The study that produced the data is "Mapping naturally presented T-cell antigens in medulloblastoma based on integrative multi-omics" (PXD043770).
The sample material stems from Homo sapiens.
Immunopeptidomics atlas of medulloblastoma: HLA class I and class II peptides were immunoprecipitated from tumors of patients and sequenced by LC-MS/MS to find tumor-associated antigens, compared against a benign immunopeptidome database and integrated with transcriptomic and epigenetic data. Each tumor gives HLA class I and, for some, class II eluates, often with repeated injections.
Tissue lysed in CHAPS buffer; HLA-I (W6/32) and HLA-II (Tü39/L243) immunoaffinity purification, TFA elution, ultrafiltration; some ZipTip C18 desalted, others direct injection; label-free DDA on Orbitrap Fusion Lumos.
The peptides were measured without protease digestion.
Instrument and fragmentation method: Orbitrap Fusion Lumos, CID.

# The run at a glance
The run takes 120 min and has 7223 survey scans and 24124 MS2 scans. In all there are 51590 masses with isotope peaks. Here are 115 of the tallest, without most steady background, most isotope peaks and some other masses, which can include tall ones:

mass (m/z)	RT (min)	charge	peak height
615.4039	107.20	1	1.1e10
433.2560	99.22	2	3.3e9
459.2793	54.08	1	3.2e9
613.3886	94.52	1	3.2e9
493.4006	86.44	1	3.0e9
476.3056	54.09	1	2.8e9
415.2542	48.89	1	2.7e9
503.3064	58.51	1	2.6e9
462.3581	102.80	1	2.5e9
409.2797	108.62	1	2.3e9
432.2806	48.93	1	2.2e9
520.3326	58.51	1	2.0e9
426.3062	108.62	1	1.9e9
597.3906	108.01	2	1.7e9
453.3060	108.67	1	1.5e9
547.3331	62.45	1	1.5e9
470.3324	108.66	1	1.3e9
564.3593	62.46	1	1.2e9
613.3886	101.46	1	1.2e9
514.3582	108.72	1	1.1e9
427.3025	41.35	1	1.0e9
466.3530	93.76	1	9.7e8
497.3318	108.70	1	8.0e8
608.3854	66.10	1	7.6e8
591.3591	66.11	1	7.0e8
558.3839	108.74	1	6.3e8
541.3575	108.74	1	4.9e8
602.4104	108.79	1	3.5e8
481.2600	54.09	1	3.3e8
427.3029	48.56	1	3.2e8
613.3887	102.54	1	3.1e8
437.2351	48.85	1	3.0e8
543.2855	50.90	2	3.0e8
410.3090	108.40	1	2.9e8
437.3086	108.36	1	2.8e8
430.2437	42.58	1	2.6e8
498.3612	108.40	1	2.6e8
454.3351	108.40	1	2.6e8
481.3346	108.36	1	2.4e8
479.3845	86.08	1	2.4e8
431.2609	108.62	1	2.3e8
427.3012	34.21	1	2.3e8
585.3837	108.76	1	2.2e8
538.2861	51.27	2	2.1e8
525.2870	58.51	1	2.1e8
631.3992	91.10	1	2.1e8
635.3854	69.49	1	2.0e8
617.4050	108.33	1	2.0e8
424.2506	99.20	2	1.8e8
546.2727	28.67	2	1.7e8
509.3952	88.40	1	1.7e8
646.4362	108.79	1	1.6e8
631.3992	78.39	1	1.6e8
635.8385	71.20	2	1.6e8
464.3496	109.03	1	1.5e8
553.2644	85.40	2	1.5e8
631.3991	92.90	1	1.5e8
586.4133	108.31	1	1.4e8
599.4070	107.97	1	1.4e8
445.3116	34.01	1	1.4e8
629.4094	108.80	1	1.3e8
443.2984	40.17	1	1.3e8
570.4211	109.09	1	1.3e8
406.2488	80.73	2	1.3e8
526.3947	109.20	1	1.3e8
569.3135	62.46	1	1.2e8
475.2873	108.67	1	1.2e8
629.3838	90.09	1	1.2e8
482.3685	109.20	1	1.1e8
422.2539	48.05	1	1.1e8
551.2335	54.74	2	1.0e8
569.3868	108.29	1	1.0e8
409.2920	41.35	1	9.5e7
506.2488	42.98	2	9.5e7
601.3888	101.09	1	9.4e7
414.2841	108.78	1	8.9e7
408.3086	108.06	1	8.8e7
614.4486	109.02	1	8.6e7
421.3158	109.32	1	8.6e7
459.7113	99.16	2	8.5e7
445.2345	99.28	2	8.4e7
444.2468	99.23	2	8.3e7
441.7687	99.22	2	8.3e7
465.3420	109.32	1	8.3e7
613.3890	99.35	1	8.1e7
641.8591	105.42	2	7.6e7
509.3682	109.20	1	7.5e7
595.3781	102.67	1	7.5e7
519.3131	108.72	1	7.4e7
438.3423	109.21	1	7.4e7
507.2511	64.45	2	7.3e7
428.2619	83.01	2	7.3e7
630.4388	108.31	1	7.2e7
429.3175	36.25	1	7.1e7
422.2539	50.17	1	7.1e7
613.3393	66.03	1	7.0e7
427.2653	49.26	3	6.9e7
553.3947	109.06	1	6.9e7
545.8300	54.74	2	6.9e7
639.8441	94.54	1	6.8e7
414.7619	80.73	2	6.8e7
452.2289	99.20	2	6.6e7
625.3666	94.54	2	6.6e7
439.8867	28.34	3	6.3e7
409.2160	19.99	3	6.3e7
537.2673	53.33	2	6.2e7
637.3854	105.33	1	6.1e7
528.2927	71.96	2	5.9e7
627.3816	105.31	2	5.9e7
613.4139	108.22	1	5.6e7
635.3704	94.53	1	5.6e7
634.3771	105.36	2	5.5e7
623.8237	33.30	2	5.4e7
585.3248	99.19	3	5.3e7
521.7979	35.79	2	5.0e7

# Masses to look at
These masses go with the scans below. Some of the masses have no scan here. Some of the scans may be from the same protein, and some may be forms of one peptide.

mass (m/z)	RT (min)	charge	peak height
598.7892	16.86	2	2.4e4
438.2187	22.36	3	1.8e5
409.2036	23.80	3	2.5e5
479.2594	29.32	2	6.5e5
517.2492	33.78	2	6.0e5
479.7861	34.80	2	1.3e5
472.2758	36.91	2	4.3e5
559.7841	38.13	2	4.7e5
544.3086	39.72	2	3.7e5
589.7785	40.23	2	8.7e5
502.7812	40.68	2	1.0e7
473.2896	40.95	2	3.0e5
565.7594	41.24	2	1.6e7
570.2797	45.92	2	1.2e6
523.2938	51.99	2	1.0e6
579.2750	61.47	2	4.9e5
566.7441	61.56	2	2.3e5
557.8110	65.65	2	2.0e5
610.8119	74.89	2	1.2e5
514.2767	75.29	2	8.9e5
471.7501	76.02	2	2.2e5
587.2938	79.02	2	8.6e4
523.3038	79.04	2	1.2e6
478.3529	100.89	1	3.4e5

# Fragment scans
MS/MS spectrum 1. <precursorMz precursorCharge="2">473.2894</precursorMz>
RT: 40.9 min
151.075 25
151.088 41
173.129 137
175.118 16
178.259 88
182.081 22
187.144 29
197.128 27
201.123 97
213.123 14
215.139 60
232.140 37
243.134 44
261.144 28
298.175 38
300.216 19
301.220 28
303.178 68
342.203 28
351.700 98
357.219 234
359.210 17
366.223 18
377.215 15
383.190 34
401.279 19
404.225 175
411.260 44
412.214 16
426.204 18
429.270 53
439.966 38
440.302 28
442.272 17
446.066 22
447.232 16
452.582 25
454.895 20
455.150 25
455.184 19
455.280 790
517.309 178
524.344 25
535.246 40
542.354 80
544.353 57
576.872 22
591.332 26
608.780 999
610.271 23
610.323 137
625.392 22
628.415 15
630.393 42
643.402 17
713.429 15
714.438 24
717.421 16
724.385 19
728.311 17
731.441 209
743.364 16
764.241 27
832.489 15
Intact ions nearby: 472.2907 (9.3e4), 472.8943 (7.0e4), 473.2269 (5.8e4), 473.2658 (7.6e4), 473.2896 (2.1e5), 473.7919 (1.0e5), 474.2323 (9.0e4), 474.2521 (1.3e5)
Annotation: y1 +R 175.118 | y2 +G 232.140 | y3 +A 303.178 | y4 +T 404.225 | y5 +I 517.309 | y6 +L 630.393 | y7 +T 731.441 | y7^2+ 366.223 | y8 +T 832.489 | b2 +IT 215.139 | b4 +TL 429.270 | b5 +I 542.354 | b6 +T 643.402 | b7 +A 714.438 | y7-H2O 713.429 | y7-H2O^2+ 357.219 | b2-H2O 197.128 | b3-H2O 298.175 | b4-H2O 411.260 | b5-H2O 524.344 | b6-H2O 625.392 | a2 187.144 | a4 401.279
Candidates:
  ITTLITAGR (99%)
From: Helicase MOV-10 (MOV10, Q9HCE1)

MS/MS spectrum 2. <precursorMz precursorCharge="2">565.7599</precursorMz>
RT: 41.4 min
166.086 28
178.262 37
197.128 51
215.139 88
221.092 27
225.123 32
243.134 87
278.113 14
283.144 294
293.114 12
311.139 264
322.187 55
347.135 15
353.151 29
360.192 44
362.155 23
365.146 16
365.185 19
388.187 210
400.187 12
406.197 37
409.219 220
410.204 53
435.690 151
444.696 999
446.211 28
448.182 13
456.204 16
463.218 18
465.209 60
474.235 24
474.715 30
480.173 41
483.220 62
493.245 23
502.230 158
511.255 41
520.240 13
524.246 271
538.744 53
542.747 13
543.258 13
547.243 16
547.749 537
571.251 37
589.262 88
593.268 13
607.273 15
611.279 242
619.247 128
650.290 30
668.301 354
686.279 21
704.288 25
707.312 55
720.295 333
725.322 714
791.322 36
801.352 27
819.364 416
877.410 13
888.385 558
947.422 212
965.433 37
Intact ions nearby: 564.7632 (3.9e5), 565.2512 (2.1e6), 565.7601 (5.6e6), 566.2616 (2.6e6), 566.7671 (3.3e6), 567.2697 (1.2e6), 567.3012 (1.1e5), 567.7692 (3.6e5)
Annotation: y1 +F 166.086 | y2 +R 322.187 | y3 +S 409.219 | y4 +D 524.246 | y5 +S 611.279 | y6 +G 668.301 | y7 +G 725.322 | y8 +Y 888.385 | y8^2+ 444.696 | b2 +EI 243.134 | b3 +Y 406.197 | b4 +G 463.218 | b5 +G 520.240 | b6 +S 607.273 | b9 +DSR 965.433 | b9^2+ 483.220 | y5-H2O 593.268 | y6-H2O 650.290 | y7-H2O 707.312 | y8-H2O^2+ 435.690 | b2-H2O 225.123 | b3-H2O 388.187 | b5-H2O 502.230 | b6-H2O 589.262 | b7-H2O 704.288 | b8-H2O 791.322 | b9-H2O 947.422 | a2 215.139 | int. YG 221.092 | int. YGG 278.113 | int. YGGS 365.146
Candidates:
  EIYGGSDSRF (99%)
From: Splicing factor 3B subunit 1 (SF3B1, O75533)

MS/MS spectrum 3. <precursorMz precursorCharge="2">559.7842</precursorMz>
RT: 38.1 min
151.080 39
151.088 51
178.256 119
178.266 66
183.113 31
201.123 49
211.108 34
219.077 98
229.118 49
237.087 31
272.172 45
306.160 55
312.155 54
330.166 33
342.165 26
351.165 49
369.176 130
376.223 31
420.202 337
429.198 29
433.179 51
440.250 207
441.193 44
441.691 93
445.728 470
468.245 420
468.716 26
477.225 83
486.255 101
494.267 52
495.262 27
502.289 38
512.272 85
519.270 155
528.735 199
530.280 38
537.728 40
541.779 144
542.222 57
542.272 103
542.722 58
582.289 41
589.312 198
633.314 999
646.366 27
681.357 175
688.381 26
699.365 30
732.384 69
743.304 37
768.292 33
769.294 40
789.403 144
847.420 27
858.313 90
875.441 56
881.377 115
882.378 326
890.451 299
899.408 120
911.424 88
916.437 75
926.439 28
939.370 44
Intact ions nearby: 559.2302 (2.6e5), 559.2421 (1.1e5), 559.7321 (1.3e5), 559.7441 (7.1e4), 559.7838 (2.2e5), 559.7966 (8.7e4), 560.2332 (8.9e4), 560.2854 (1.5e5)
Annotation: y2 +MR 306.160 | y3 +N 420.202 | y4 +V 519.270 | y5 +N 633.314 | y6 +V 732.384 | y7 +G 789.403 | y8 +T 890.451 | y8^2+ 445.728 | y9^2+ +V 495.262 | b2 +EV 229.118 | b3 +T 330.166 | b5 +GV 486.255 | b7 +NV 699.365 | b2-H2O 211.108 | b3-H2O 312.155 | b4-H2O 369.176 | b5-H2O 468.245 | b6-H2O 582.289 | b7-H2O 681.357 | b9-H2O 926.439 | a2 201.123
Candidates:
  EVTGVNVNMR (99%)
From: Adenylate cyclase type 5 (ADCY5, O95622) (or a close relative)

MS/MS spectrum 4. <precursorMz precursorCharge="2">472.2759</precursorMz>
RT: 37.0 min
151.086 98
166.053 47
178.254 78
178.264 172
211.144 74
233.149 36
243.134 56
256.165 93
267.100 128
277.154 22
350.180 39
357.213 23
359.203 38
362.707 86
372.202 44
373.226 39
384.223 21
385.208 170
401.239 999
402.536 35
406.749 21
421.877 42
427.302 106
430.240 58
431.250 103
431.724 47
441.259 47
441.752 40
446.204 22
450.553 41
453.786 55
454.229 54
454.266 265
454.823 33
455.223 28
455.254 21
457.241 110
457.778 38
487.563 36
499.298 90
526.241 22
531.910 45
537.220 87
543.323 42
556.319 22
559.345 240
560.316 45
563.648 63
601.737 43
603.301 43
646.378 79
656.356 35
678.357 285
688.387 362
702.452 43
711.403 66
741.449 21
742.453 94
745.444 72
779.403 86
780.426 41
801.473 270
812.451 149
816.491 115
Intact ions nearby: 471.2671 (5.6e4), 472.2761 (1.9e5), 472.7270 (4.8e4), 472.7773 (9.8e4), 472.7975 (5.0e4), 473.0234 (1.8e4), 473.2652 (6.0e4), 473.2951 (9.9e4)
Annotation: y2 +TL 233.149 | y4 +PT 431.250 | y5 +K 559.345 | y6 +E 688.387 | y7 +L 801.473 | y7^2+ 401.239 | b3 +AAL 256.165 | b4 +E 385.208 | b7 +KPT 711.403 | b8 +T 812.451 | a4 357.213 | int. LE 243.134
Candidates:
  AALEKPTTL (99%)
From: Spectrin beta chain, erythrocytic (SPTB, P11277)

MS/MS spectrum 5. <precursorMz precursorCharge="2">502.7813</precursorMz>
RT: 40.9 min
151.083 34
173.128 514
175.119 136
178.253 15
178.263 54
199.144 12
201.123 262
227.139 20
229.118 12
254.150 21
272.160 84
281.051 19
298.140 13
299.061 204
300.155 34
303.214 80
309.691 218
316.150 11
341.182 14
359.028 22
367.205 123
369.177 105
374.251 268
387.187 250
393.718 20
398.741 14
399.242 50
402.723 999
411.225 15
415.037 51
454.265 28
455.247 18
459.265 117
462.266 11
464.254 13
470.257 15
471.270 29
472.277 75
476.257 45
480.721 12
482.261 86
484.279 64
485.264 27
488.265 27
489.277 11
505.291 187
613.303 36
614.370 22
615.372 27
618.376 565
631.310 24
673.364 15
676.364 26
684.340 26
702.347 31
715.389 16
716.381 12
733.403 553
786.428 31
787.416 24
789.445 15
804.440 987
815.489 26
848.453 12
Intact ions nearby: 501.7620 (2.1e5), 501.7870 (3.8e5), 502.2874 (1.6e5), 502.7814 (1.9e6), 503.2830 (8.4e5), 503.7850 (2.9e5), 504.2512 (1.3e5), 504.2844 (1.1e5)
Annotation: y1 +R 175.119 | y2 +K 303.214 | y3 +A 374.251 | y4 +M 505.291 | y5 +I 618.376 | y5^2+ 309.691 | y6 +D 733.403 | y6^2+ 367.205 | y7 +A 804.440 | y7^2+ 402.723 | y8^2+ +L 459.265 | b2 +SL 201.123 | b3 +A 272.160 | b4 +D 387.187 | b6 +IM 631.310 | b7 +A 702.347 | y4-NH3 488.265 | y6-H2O 715.389 | y6-NH3 716.381 | y7-H2O 786.428 | y7-NH3 787.416 | y7-H2O^2+ 393.718 | b3-H2O 254.150 | b4-H2O 369.177 | b5-H2O 482.261 | b6-H2O 613.303 | b7-H2O 684.340 | a2 173.128 | int. DI 229.118 | int. LAD 300.155
Candidates:
  SLADIMAKR (99%)
From: Large ribosomal subunit protein eL24 (RPL24, P83731)

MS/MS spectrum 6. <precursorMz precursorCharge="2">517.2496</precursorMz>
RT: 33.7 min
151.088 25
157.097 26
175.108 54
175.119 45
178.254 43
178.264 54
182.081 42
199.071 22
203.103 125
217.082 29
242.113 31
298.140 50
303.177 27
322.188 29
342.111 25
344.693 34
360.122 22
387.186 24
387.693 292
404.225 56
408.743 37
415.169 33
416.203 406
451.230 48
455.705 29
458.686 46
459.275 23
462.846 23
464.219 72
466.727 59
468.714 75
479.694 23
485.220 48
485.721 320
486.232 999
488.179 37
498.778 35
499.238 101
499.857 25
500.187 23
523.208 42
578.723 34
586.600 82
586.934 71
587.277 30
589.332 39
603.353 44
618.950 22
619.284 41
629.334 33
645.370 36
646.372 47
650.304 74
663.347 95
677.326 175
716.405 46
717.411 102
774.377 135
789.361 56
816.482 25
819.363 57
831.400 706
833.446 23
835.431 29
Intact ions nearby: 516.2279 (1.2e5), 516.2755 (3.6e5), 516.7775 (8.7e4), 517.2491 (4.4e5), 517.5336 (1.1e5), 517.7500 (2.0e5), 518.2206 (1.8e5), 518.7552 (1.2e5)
Annotation: y1 +R 175.119 | y3 +FE 451.230 | y5 +PE 677.326 | y6 +P 774.377 | y6^2+ 387.693 | y7 +G 831.400 | y7^2+ 416.203 | y8^2+ +T 466.727 | b2 +TT 203.103 | b3-H2O 242.113 | a2 175.108
Candidates:
  TTGPPEFER (99%)
From: Leukotriene C4 synthase (LTC4S, Q16873)
Another precursor seems to contribute: DTVAQITQR [z=2] - b2 217.082 | y2 303.177 | b4 387.186 | y3 404.225 | y5 645.370 | y6 716.405

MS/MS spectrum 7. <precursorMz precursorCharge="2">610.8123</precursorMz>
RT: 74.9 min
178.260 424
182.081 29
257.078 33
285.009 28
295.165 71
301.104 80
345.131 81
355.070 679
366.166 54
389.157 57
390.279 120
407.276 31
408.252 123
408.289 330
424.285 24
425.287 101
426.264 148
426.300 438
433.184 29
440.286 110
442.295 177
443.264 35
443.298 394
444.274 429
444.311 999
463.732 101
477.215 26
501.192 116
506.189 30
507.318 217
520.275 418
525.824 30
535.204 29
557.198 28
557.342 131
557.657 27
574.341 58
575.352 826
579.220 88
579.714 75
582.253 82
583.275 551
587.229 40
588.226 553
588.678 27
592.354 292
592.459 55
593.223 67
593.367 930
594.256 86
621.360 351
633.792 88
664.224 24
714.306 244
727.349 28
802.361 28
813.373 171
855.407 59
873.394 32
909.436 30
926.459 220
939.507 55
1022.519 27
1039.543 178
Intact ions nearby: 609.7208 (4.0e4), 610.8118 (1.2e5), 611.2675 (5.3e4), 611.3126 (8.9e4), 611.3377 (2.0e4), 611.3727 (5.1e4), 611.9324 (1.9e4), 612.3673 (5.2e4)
Annotation: y1 +Y 182.081 | y2 +L 295.165 | y3 +L 408.252 | y4 +V 507.318 | y5 +N 621.360 | b4 501.192 | b6 +VN 714.306 | b7 +V 813.373 | b8 +L 926.459 | b9 +L 1039.543 | b5-H2O 582.253 | b8-NH3 909.436 | b9-NH3 1022.519
Candidates:
  DEQQVNVLLY (99%)
From: DNA-binding protein inhibitor ID-1 (ID1, P41134)

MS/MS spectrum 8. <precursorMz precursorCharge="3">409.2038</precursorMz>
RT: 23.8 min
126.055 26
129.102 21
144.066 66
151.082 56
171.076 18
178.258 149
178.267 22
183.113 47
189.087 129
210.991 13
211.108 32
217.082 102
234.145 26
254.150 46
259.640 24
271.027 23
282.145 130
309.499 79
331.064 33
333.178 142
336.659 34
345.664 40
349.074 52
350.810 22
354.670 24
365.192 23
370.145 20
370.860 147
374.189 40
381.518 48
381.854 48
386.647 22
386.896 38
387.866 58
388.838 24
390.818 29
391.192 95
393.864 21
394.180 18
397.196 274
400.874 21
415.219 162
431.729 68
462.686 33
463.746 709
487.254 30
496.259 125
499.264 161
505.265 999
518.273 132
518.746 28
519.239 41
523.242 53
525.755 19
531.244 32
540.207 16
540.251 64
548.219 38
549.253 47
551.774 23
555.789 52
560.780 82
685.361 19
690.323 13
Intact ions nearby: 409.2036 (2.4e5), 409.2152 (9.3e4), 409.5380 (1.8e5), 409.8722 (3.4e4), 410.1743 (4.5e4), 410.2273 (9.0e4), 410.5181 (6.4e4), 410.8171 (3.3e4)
Annotation: y2 +SK 234.145 | y4 +FH 518.273 | y4^2+ 259.640 | y7^2+ +RST 431.729 | y8^2+ +F 505.265 | y9^2+ +T 555.789 | y9^3+ 370.860 | b2 +DT 217.082 | b6^2+ 354.670 | b9^2+ +FHS 540.251 | y1-H2O 129.102 | y8-H2O^2+ 496.259 | b6-H2O 690.323 | b6-H2O^2+ 345.664 | b9-H2O^2+ 531.244 | a2 189.087
Candidates:
  DTFRSTFHSK (99%)
From: Zinc finger protein 302 (ZNF302, Q9NR11)

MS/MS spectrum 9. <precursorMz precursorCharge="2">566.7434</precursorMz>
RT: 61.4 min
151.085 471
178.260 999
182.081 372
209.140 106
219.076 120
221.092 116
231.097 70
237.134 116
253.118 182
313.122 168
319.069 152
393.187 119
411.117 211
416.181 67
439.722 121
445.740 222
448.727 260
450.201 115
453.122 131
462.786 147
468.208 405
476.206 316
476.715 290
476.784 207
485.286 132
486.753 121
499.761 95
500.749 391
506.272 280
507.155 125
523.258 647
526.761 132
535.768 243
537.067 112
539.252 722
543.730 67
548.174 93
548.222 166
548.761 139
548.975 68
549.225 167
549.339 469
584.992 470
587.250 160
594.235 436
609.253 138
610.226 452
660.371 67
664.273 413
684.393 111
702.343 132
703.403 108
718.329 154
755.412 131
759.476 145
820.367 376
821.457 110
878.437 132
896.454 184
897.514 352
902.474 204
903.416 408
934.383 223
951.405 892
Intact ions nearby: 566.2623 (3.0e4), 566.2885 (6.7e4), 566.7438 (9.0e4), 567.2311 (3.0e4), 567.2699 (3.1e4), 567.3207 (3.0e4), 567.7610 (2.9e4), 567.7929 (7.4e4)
Annotation: y1 +Y 182.081 | y2 +M 313.122 | y4 +PL 523.258 | b5 610.226 | b7 +PL 820.367 | b8 +M 951.405 | b8-NH3 934.383
Candidates:
  NYGM(ox)QPLMY (90%)
From: Cytosolic carboxypeptidase 1 (AGTPBP1, Q9UPW5)

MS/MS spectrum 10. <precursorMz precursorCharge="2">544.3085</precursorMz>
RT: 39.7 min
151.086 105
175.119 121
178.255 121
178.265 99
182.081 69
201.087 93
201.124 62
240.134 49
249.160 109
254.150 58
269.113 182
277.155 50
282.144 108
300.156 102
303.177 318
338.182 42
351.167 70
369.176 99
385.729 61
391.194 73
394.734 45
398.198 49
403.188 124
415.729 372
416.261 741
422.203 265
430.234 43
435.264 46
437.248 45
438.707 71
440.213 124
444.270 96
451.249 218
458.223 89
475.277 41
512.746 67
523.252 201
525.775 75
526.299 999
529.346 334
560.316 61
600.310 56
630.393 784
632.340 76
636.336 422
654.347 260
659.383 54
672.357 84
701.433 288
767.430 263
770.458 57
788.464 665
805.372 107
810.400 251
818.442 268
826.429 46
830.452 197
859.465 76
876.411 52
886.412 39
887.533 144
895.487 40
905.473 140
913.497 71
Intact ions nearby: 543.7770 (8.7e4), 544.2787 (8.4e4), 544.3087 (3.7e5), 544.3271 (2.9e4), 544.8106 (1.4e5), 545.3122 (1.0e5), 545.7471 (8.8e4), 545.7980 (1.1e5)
Annotation: y1 +R 175.119 | y2 +Q 303.177 | y3 +I 416.261 | y4 +I 529.346 | y5 +T 630.393 | y6 +A 701.433 | y7 +S 788.464 | y7^2+ 394.734 | y8 +V 887.533 | y8^2+ 444.270 | b2 +EA 201.087 | b3 +V 300.156 | b5 +SA 458.223 | b7 +TI 672.357 | b9 +IQ 913.497 | y7-H2O 770.458 | y7-H2O^2+ 385.729 | y8-H2O^2+ 435.264 | b3-H2O 282.144 | b4-H2O 369.176 | b5-H2O 440.213 | b7-H2O 654.347 | b8-H2O 767.430 | b9-H2O 895.487
Candidates:
  EAVSATIIQR (99%)
From: Sodium channel protein type 7 subunit alpha (SCN7A, Q01118)

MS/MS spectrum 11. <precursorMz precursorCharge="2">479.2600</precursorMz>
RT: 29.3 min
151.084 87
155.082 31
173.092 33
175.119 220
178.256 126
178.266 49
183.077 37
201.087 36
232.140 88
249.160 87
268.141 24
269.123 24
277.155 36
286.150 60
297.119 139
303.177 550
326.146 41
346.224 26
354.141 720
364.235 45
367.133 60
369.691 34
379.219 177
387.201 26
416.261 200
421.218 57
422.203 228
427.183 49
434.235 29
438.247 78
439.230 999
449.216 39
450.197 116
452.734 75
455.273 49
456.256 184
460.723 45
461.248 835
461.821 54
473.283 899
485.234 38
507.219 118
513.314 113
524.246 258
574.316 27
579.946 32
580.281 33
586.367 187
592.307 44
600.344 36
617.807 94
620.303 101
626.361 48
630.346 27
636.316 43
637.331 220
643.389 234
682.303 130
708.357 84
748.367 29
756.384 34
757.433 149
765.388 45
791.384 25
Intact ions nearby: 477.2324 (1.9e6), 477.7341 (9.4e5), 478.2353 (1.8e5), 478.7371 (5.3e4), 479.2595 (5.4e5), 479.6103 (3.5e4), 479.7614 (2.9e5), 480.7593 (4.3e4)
Annotation: y1 +R 175.119 | y2 +Q 303.177 | y3 +L 416.261 | y5 +AV 586.367 | y6 +G 643.389 | y2-NH3 286.150 | y6-NH3 626.361 | b3-H2O 297.119 | b4-H2O 354.141 | b6-H2O 524.246 | b7-H2O 637.331 | b8-H2O 765.388
Candidates:
  QGEGAVLQR (65%)
  GEQGLIGQR (15%)
  GEQGLGIQR (10%)

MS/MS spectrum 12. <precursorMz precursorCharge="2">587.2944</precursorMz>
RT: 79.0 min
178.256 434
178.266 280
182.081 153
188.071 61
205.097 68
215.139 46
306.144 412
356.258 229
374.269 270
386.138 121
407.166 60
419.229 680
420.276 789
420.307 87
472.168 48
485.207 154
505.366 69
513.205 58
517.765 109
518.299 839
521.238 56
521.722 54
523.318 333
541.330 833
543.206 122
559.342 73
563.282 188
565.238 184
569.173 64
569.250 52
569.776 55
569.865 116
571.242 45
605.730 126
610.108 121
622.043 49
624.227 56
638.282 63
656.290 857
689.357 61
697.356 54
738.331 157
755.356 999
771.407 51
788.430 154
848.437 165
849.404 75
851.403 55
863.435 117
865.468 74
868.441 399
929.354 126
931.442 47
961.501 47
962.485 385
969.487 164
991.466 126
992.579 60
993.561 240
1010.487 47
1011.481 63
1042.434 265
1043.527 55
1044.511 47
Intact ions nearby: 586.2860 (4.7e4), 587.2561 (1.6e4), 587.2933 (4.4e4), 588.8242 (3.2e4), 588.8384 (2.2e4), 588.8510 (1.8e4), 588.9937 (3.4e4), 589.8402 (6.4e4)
Annotation: y1 +W 205.097 | y2 +T 306.144 | y3 +I 419.229 | y4 +V 518.299 | b5 543.206 | b6 +L 656.290 | b7 +V 755.356 | b8 +I 868.441 | b9 +T 969.487 | b6-H2O 638.282 | b7-NH3 738.331
Candidates:
  SEPDNLVITW (99%)
From: Neuronal cell adhesion molecule (NRCAM, Q92823)

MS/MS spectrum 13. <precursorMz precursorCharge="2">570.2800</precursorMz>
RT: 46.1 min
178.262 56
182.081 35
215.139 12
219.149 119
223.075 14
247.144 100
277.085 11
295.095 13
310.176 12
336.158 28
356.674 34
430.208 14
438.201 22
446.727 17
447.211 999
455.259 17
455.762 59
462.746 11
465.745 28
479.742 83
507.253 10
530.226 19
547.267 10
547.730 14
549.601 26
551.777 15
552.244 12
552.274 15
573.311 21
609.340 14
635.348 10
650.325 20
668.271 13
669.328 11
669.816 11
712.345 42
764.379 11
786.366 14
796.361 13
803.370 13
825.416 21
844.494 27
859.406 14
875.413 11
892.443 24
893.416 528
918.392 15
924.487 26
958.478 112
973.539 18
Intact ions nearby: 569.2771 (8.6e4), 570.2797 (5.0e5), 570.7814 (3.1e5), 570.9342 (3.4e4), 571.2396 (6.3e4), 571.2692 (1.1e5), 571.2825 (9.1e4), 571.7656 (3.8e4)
Annotation: y1 +Y 182.081 | y6 796.361 | y7 +P 893.416 | y7^2+ 447.211 | b2 +FV 247.144 | b7 859.406 | b7^2+ 430.208 | b8 +V 958.478 | b8^2+ 479.742 | y7-H2O^2+ 438.201 | a2 219.149 | int. PSQHYV 712.345
Candidates:
  FVPSQHYVY (99%)
From: Neutrophil cytosol factor 1 (NCF1, P14598)

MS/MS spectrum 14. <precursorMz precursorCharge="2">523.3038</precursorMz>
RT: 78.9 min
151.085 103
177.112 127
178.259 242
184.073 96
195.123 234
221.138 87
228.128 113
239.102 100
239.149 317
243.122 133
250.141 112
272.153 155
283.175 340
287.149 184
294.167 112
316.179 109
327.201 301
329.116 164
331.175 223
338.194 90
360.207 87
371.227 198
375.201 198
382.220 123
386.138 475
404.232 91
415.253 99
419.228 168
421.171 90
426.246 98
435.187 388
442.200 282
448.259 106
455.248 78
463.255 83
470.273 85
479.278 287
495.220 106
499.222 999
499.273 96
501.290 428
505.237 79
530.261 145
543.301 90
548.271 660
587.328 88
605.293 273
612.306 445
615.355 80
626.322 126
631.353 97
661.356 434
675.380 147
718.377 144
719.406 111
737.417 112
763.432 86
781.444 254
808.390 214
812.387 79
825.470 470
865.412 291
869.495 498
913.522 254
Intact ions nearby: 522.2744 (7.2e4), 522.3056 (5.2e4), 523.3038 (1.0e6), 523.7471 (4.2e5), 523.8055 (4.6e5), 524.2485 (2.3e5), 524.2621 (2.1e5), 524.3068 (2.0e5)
Annotation: -
Candidates: unidentified
Several fragments fit a peptide of similar m/z: SFAEIIM(ox)GY [z=2] - y2 239.102 | y3 386.138 | b4 435.187 | y4 499.222 | b5 548.271 | y5 612.306 | b6 661.356 | b7 808.390 | y7 812.387 | b8 865.412

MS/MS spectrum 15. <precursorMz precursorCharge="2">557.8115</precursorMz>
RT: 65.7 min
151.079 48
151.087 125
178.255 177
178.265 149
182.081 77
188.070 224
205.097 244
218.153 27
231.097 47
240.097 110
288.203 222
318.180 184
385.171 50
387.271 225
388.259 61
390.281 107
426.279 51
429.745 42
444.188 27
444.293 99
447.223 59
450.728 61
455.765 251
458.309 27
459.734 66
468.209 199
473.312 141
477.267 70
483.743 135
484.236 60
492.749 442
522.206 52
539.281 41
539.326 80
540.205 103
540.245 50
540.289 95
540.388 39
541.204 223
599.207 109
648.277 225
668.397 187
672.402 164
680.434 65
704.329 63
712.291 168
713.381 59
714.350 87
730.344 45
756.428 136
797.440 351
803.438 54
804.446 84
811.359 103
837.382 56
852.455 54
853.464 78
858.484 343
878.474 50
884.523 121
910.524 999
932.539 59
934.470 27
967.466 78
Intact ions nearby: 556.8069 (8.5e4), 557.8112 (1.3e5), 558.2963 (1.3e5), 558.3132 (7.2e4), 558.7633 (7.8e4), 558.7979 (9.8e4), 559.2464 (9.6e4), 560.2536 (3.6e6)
Annotation: y1 +W 205.097 | y2 +L 318.180 | y3 +E 447.223 | y6 +PVI 756.428 | y7 +K 884.523 | b2 +TE 231.097 | b6 668.397 | b7 +E 797.440 | b8 +L 910.524 | b8^2+ 455.765
Candidates:
  TEKPVIELW (99%)
From: PTB-containing, cubilin and LRP1-interacting protein (PID1, Q7Z2X4)

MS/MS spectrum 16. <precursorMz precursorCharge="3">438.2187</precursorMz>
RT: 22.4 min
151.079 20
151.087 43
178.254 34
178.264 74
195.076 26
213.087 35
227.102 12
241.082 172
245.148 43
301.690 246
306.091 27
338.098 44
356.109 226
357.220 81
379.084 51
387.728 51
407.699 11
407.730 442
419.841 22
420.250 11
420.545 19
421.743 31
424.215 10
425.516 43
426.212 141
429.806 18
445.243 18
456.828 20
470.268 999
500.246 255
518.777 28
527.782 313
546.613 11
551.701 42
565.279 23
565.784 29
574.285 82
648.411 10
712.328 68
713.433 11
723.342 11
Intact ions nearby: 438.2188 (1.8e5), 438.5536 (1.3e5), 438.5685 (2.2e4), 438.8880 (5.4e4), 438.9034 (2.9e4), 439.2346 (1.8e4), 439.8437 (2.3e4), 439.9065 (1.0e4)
Annotation: y5 713.433 | y5^2+ 357.220 | y6^2+ +E 421.743 | y7^2+ +P 470.268 | y8^2+ +D 527.782 | b9^2+ 574.285 | y8-H2O^2+ 518.777 | b2-H2O 241.082 | b3-H2O 356.109 | b9-H2O^2+ 565.279 | int. DP 213.087 | int. PE 227.102 | b9-H2O^2+ 13C 565.784
Candidates:
  EEDPEYKKKF (99%)
From: Protein FAM161A (FAM161A, Q3B820)

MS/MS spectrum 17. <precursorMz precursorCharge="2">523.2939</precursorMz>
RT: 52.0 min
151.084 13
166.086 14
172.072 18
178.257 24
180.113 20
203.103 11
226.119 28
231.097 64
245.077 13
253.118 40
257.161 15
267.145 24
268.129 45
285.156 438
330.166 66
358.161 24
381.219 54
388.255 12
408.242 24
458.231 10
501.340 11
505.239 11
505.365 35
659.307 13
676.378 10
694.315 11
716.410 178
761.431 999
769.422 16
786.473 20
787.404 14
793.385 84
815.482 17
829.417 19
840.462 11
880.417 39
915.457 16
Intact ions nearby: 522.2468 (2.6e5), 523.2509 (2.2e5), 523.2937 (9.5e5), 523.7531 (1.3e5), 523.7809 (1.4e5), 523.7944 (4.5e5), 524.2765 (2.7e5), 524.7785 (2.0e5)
Annotation: y6 761.431 | y6^2+ 381.219 | b2 +NG 172.072 | b3 +I 285.156 | b3-H2O 267.145 | b3-NH3 268.129 | a3 257.161
Candidates:
  NGIPFTIQR (90%)
From: Serine/threonine-protein phosphatase 4 regulatory subunit 2 (PPP4R2, Q9NY27)

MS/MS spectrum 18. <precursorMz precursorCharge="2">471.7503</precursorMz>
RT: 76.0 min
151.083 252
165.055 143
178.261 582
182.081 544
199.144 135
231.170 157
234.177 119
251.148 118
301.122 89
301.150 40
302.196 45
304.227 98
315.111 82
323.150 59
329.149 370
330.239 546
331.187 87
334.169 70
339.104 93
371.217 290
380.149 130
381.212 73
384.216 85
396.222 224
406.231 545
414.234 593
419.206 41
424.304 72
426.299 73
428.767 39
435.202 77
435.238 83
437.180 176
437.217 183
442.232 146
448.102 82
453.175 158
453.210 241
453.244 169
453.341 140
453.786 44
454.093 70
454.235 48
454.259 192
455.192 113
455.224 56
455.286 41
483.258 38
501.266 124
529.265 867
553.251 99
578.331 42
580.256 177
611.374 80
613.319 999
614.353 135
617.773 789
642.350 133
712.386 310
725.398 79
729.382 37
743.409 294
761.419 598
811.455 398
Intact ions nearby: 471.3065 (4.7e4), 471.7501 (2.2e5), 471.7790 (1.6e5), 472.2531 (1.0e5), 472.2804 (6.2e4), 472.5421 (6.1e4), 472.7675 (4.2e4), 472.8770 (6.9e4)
Annotation: y1 +Y 182.081 | y2 +F 329.149 | y3 +L 442.232 | y4 +S 529.265 | y5 +L 642.350 | y6 +S 729.382 | b4 301.150 | b5 +L 414.234 | b6 +S 501.266 | b7 +L 614.353 | b8 +F 761.419 | b5-H2O 396.222 | b6-H2O 483.258 | b8-H2O 743.409
Candidates:
  AAASLSLFY (98%)
From: Laminin subunit alpha-5 (LAMA5, O15230)
Another precursor seems to contribute: SESPIVVVL [z=2] - y2 231.170 | y3 330.239 | b6 613.319 | b7 712.386 | b8 811.455

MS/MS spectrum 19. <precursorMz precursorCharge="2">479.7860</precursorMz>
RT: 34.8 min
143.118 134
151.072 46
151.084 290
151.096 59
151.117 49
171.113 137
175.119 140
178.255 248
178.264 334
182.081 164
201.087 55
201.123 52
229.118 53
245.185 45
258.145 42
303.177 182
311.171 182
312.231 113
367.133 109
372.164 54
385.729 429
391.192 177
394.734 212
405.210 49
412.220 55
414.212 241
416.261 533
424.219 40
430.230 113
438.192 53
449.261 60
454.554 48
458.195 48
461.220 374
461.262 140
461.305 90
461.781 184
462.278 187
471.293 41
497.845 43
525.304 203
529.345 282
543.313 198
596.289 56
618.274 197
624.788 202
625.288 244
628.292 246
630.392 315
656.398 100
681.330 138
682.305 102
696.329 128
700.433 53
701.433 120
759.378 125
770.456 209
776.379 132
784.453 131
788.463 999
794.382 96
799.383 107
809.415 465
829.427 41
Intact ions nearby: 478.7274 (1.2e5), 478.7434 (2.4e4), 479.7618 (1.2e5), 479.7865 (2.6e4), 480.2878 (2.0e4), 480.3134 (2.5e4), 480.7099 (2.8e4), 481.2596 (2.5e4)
Compared with scan 10, the neutral mass is about 129.04 Da lighter. Recurring here: that scan's y1, y2, y3, y4, y5, y6, y7 and y7^2+. Shifted by that mass: that scan's b3 to 171.113 (b2 here), b7 to 543.313 (b6 here), b9 to 784.453 (b8 here).
Annotation: y1 +R 175.119 | y2 +Q 303.177 | y3 +I 416.261 | y4 +I 529.345 | y5 +T 630.392 | y6 +A 701.433 | y7 +S 788.463 | y7^2+ 394.734 | b2 +AV 171.113 | b3 +S 258.145 | b5 +AT 430.230 | b6 +I 543.313 | b7 +I 656.398 | b8 +Q 784.453 | y7-H2O 770.456 | y7-H2O^2+ 385.729 | b4-H2O 311.171 | b5-H2O 412.220 | b6-H2O 525.304 | a2 143.118
Candidates:
  AVSATIIQR (99%)
From: Sodium channel protein type 7 subunit alpha (SCN7A, Q01118)

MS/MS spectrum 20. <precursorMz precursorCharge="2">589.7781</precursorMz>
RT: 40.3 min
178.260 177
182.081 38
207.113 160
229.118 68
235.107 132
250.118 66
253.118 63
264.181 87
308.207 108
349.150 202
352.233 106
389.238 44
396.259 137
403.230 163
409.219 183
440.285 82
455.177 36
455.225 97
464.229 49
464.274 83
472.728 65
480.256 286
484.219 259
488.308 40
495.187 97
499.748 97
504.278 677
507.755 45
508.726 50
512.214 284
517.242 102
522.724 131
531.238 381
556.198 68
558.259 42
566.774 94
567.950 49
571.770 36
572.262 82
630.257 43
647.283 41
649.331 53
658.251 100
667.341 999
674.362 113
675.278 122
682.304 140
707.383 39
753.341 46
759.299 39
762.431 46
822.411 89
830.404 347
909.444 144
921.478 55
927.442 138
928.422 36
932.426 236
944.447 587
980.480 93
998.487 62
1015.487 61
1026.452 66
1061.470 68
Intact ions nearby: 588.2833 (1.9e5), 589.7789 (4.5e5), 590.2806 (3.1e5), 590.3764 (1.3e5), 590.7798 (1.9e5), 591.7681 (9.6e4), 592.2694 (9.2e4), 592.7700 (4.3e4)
Annotation: y3 +REV 403.230 | y4 +T 504.278 | y5 +Y 667.341 | y6 +Y 830.404 | y7 +N 944.447 | y7^2+ 472.728 | y8 +A 1015.487 | b2 +YA 235.107 | b3 +N 349.150 | b4 +Y 512.214 | b5 +Y 675.278 | b7 +TR 932.426 | b8 +E 1061.470 | b8^2+ 531.238 | y2-H2O 229.118 | y5-H2O 649.331 | b4-NH3 495.187 | b5-NH3 658.251 | b6-NH3 759.299 | b8-NH3^2+ 522.724 | a2 207.113 | a4 484.219 | a5 647.283
Candidates:
  YANYYTREV (99%)
From: Splicing factor 3B subunit 1 (SF3B1, O75533)
Another precursor seems to contribute: EEVDQVARAY [z=2] - y1 182.081 | y2 253.118 | y3 409.219 | y4 480.256 | y6 707.383 | y7 822.411 | y8 921.478 | b9 998.487

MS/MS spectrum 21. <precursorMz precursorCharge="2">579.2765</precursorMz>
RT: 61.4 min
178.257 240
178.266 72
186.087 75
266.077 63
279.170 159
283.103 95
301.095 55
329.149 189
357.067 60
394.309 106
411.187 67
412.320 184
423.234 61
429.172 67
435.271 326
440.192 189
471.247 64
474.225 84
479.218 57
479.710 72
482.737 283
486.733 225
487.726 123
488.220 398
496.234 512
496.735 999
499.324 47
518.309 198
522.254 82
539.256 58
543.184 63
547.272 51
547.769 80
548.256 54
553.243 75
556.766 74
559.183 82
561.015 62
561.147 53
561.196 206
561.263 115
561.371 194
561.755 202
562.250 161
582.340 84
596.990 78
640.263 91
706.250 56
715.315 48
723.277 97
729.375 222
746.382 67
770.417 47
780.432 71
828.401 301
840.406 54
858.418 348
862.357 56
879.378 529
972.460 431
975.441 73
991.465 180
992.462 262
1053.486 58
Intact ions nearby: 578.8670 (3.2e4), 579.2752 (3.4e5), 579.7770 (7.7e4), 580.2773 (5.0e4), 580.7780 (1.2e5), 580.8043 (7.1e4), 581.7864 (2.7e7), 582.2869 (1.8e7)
Annotation: y2 +IF 279.170 | y3 +R 435.271 | y4 +F 582.340 | y5 +M(ox) 729.375 | y6 +E 858.418 | y7 +N 972.460 | y7^2+ 486.733 | y8^2+ +A 522.254 | b2 +NA 186.087 | b4 +NE 429.172 | b6 +M(ox)F 723.277 | b7 +R 879.378 | b7^2+ 440.192 | b8 +I 992.462 | b8^2+ 496.735 | y6-H2O 840.406 | b3-NH3 283.103 | b5-NH3 559.183 | b6-NH3 706.250 | b7-NH3 862.357 | b8-NH3 975.441 | b8-H2O^2+ 487.726 | b8-NH3^2+ 488.220 | precursor-CH4SO^2+ 547.272
Candidates:
  NANEM(ox)FRIF (99%)
From: Cytoplasmic dynein 1 heavy chain 1 (DYNC1H1, Q14204)

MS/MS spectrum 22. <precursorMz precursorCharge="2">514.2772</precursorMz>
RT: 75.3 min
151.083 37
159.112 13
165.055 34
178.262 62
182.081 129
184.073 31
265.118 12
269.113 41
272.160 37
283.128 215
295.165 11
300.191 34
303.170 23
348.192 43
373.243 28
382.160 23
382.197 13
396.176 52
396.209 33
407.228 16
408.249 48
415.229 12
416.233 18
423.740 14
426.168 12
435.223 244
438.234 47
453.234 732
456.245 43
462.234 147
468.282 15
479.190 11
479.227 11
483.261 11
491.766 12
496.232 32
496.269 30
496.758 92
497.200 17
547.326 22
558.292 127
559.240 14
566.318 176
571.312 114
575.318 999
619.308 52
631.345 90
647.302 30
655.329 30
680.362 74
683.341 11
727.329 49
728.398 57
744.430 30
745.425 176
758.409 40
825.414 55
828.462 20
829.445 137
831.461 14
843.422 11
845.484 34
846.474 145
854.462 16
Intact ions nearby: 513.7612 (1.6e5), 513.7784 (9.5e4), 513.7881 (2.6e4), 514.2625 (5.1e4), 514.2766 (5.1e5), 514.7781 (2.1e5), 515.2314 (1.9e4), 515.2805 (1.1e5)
Annotation: y1 +Y 182.081 | y2 +T 283.128 | y3 +L 396.209 | y4 +G 453.234 | y5 +I 566.318 | y6 +N 680.362 | y7 +Y 843.422 | b3 +ALY 348.192 | b4 +N 462.234 | b5 +I 575.318 | b7 +GL 745.425 | b8 +T 846.474 | y2-H2O 265.118 | y4-H2O 435.223 | y7-H2O 825.414 | b5-NH3 558.292 | b7-NH3 728.398 | b8-H2O 828.462 | b8-NH3 829.445 | a5 547.326 | int. GLT 272.160
Candidates:
  ALYNIGLTY (99%)
From: Intraflagellar transport protein 88 homolog (IFT88, Q13099)

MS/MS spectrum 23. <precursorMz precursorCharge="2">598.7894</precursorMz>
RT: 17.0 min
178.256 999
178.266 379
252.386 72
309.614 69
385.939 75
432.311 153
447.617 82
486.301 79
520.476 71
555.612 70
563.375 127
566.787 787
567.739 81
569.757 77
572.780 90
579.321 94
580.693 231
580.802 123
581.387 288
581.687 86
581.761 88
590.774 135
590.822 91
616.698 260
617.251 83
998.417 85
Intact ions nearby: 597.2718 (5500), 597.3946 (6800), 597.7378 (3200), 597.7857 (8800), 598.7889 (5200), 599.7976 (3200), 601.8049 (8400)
Annotation: -
Candidates: unknown

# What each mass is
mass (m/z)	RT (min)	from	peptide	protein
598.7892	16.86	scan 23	unknown	-
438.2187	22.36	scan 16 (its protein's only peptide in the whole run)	EEDPEYKKKF	FAM161A (rests on one peptide)
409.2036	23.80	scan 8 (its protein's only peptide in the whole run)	DTFRSTFHSK	ZNF302 (rests on one peptide)
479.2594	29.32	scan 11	QGEGAVLQR (uncertain)	-
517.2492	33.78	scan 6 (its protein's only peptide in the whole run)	TTGPPEFER	LTC4S (rests on one peptide)
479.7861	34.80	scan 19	AVSATIIQR	SCN7A
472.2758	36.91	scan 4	AALEKPTTL	SPTB
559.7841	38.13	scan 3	EVTGVNVNMR	ADCY5 (or a close relative)
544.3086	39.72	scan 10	EAVSATIIQR	SCN7A
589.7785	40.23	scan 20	YANYYTREV	SF3B1
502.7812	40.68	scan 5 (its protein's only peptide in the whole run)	SLADIMAKR	RPL24 (rests on one peptide)
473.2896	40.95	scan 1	ITTLITAGR	MOV10
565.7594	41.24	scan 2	EIYGGSDSRF	SF3B1
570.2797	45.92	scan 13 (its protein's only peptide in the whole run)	FVPSQHYVY	NCF1 (rests on one peptide)
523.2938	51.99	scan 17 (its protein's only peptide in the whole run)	NGIPFTIQR	PPP4R2 (rests on one peptide)
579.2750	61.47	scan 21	NANEM(ox)FRIF	DYNC1H1
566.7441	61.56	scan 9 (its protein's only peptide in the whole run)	NYGM(ox)QPLMY	AGTPBP1 (rests on one peptide)
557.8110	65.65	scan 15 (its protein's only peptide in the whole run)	TEKPVIELW	PID1 (rests on one peptide)
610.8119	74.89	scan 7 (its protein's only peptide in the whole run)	DEQQVNVLLY	ID1 (rests on one peptide)
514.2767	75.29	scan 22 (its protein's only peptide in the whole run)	ALYNIGLTY	IFT88 (rests on one peptide)
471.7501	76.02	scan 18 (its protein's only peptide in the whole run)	AAASLSLFY	LAMA5 (rests on one peptide)
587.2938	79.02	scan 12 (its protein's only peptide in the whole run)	SEPDNLVITW	NRCAM (rests on one peptide)
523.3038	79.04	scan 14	unknown	-
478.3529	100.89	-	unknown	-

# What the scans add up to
- Scans 2 and 20: 2 peptides of Splicing factor 3B subunit 1 (SF3B1, O75533). These scans cover residues 42-51 and 761-769 of its 1304 residues.
- Scans 10 and 19: 2 peptides of Sodium channel protein type 7 subunit alpha (SCN7A, Q01118). These scans cover residues 1625-1634 of its 1682 residues.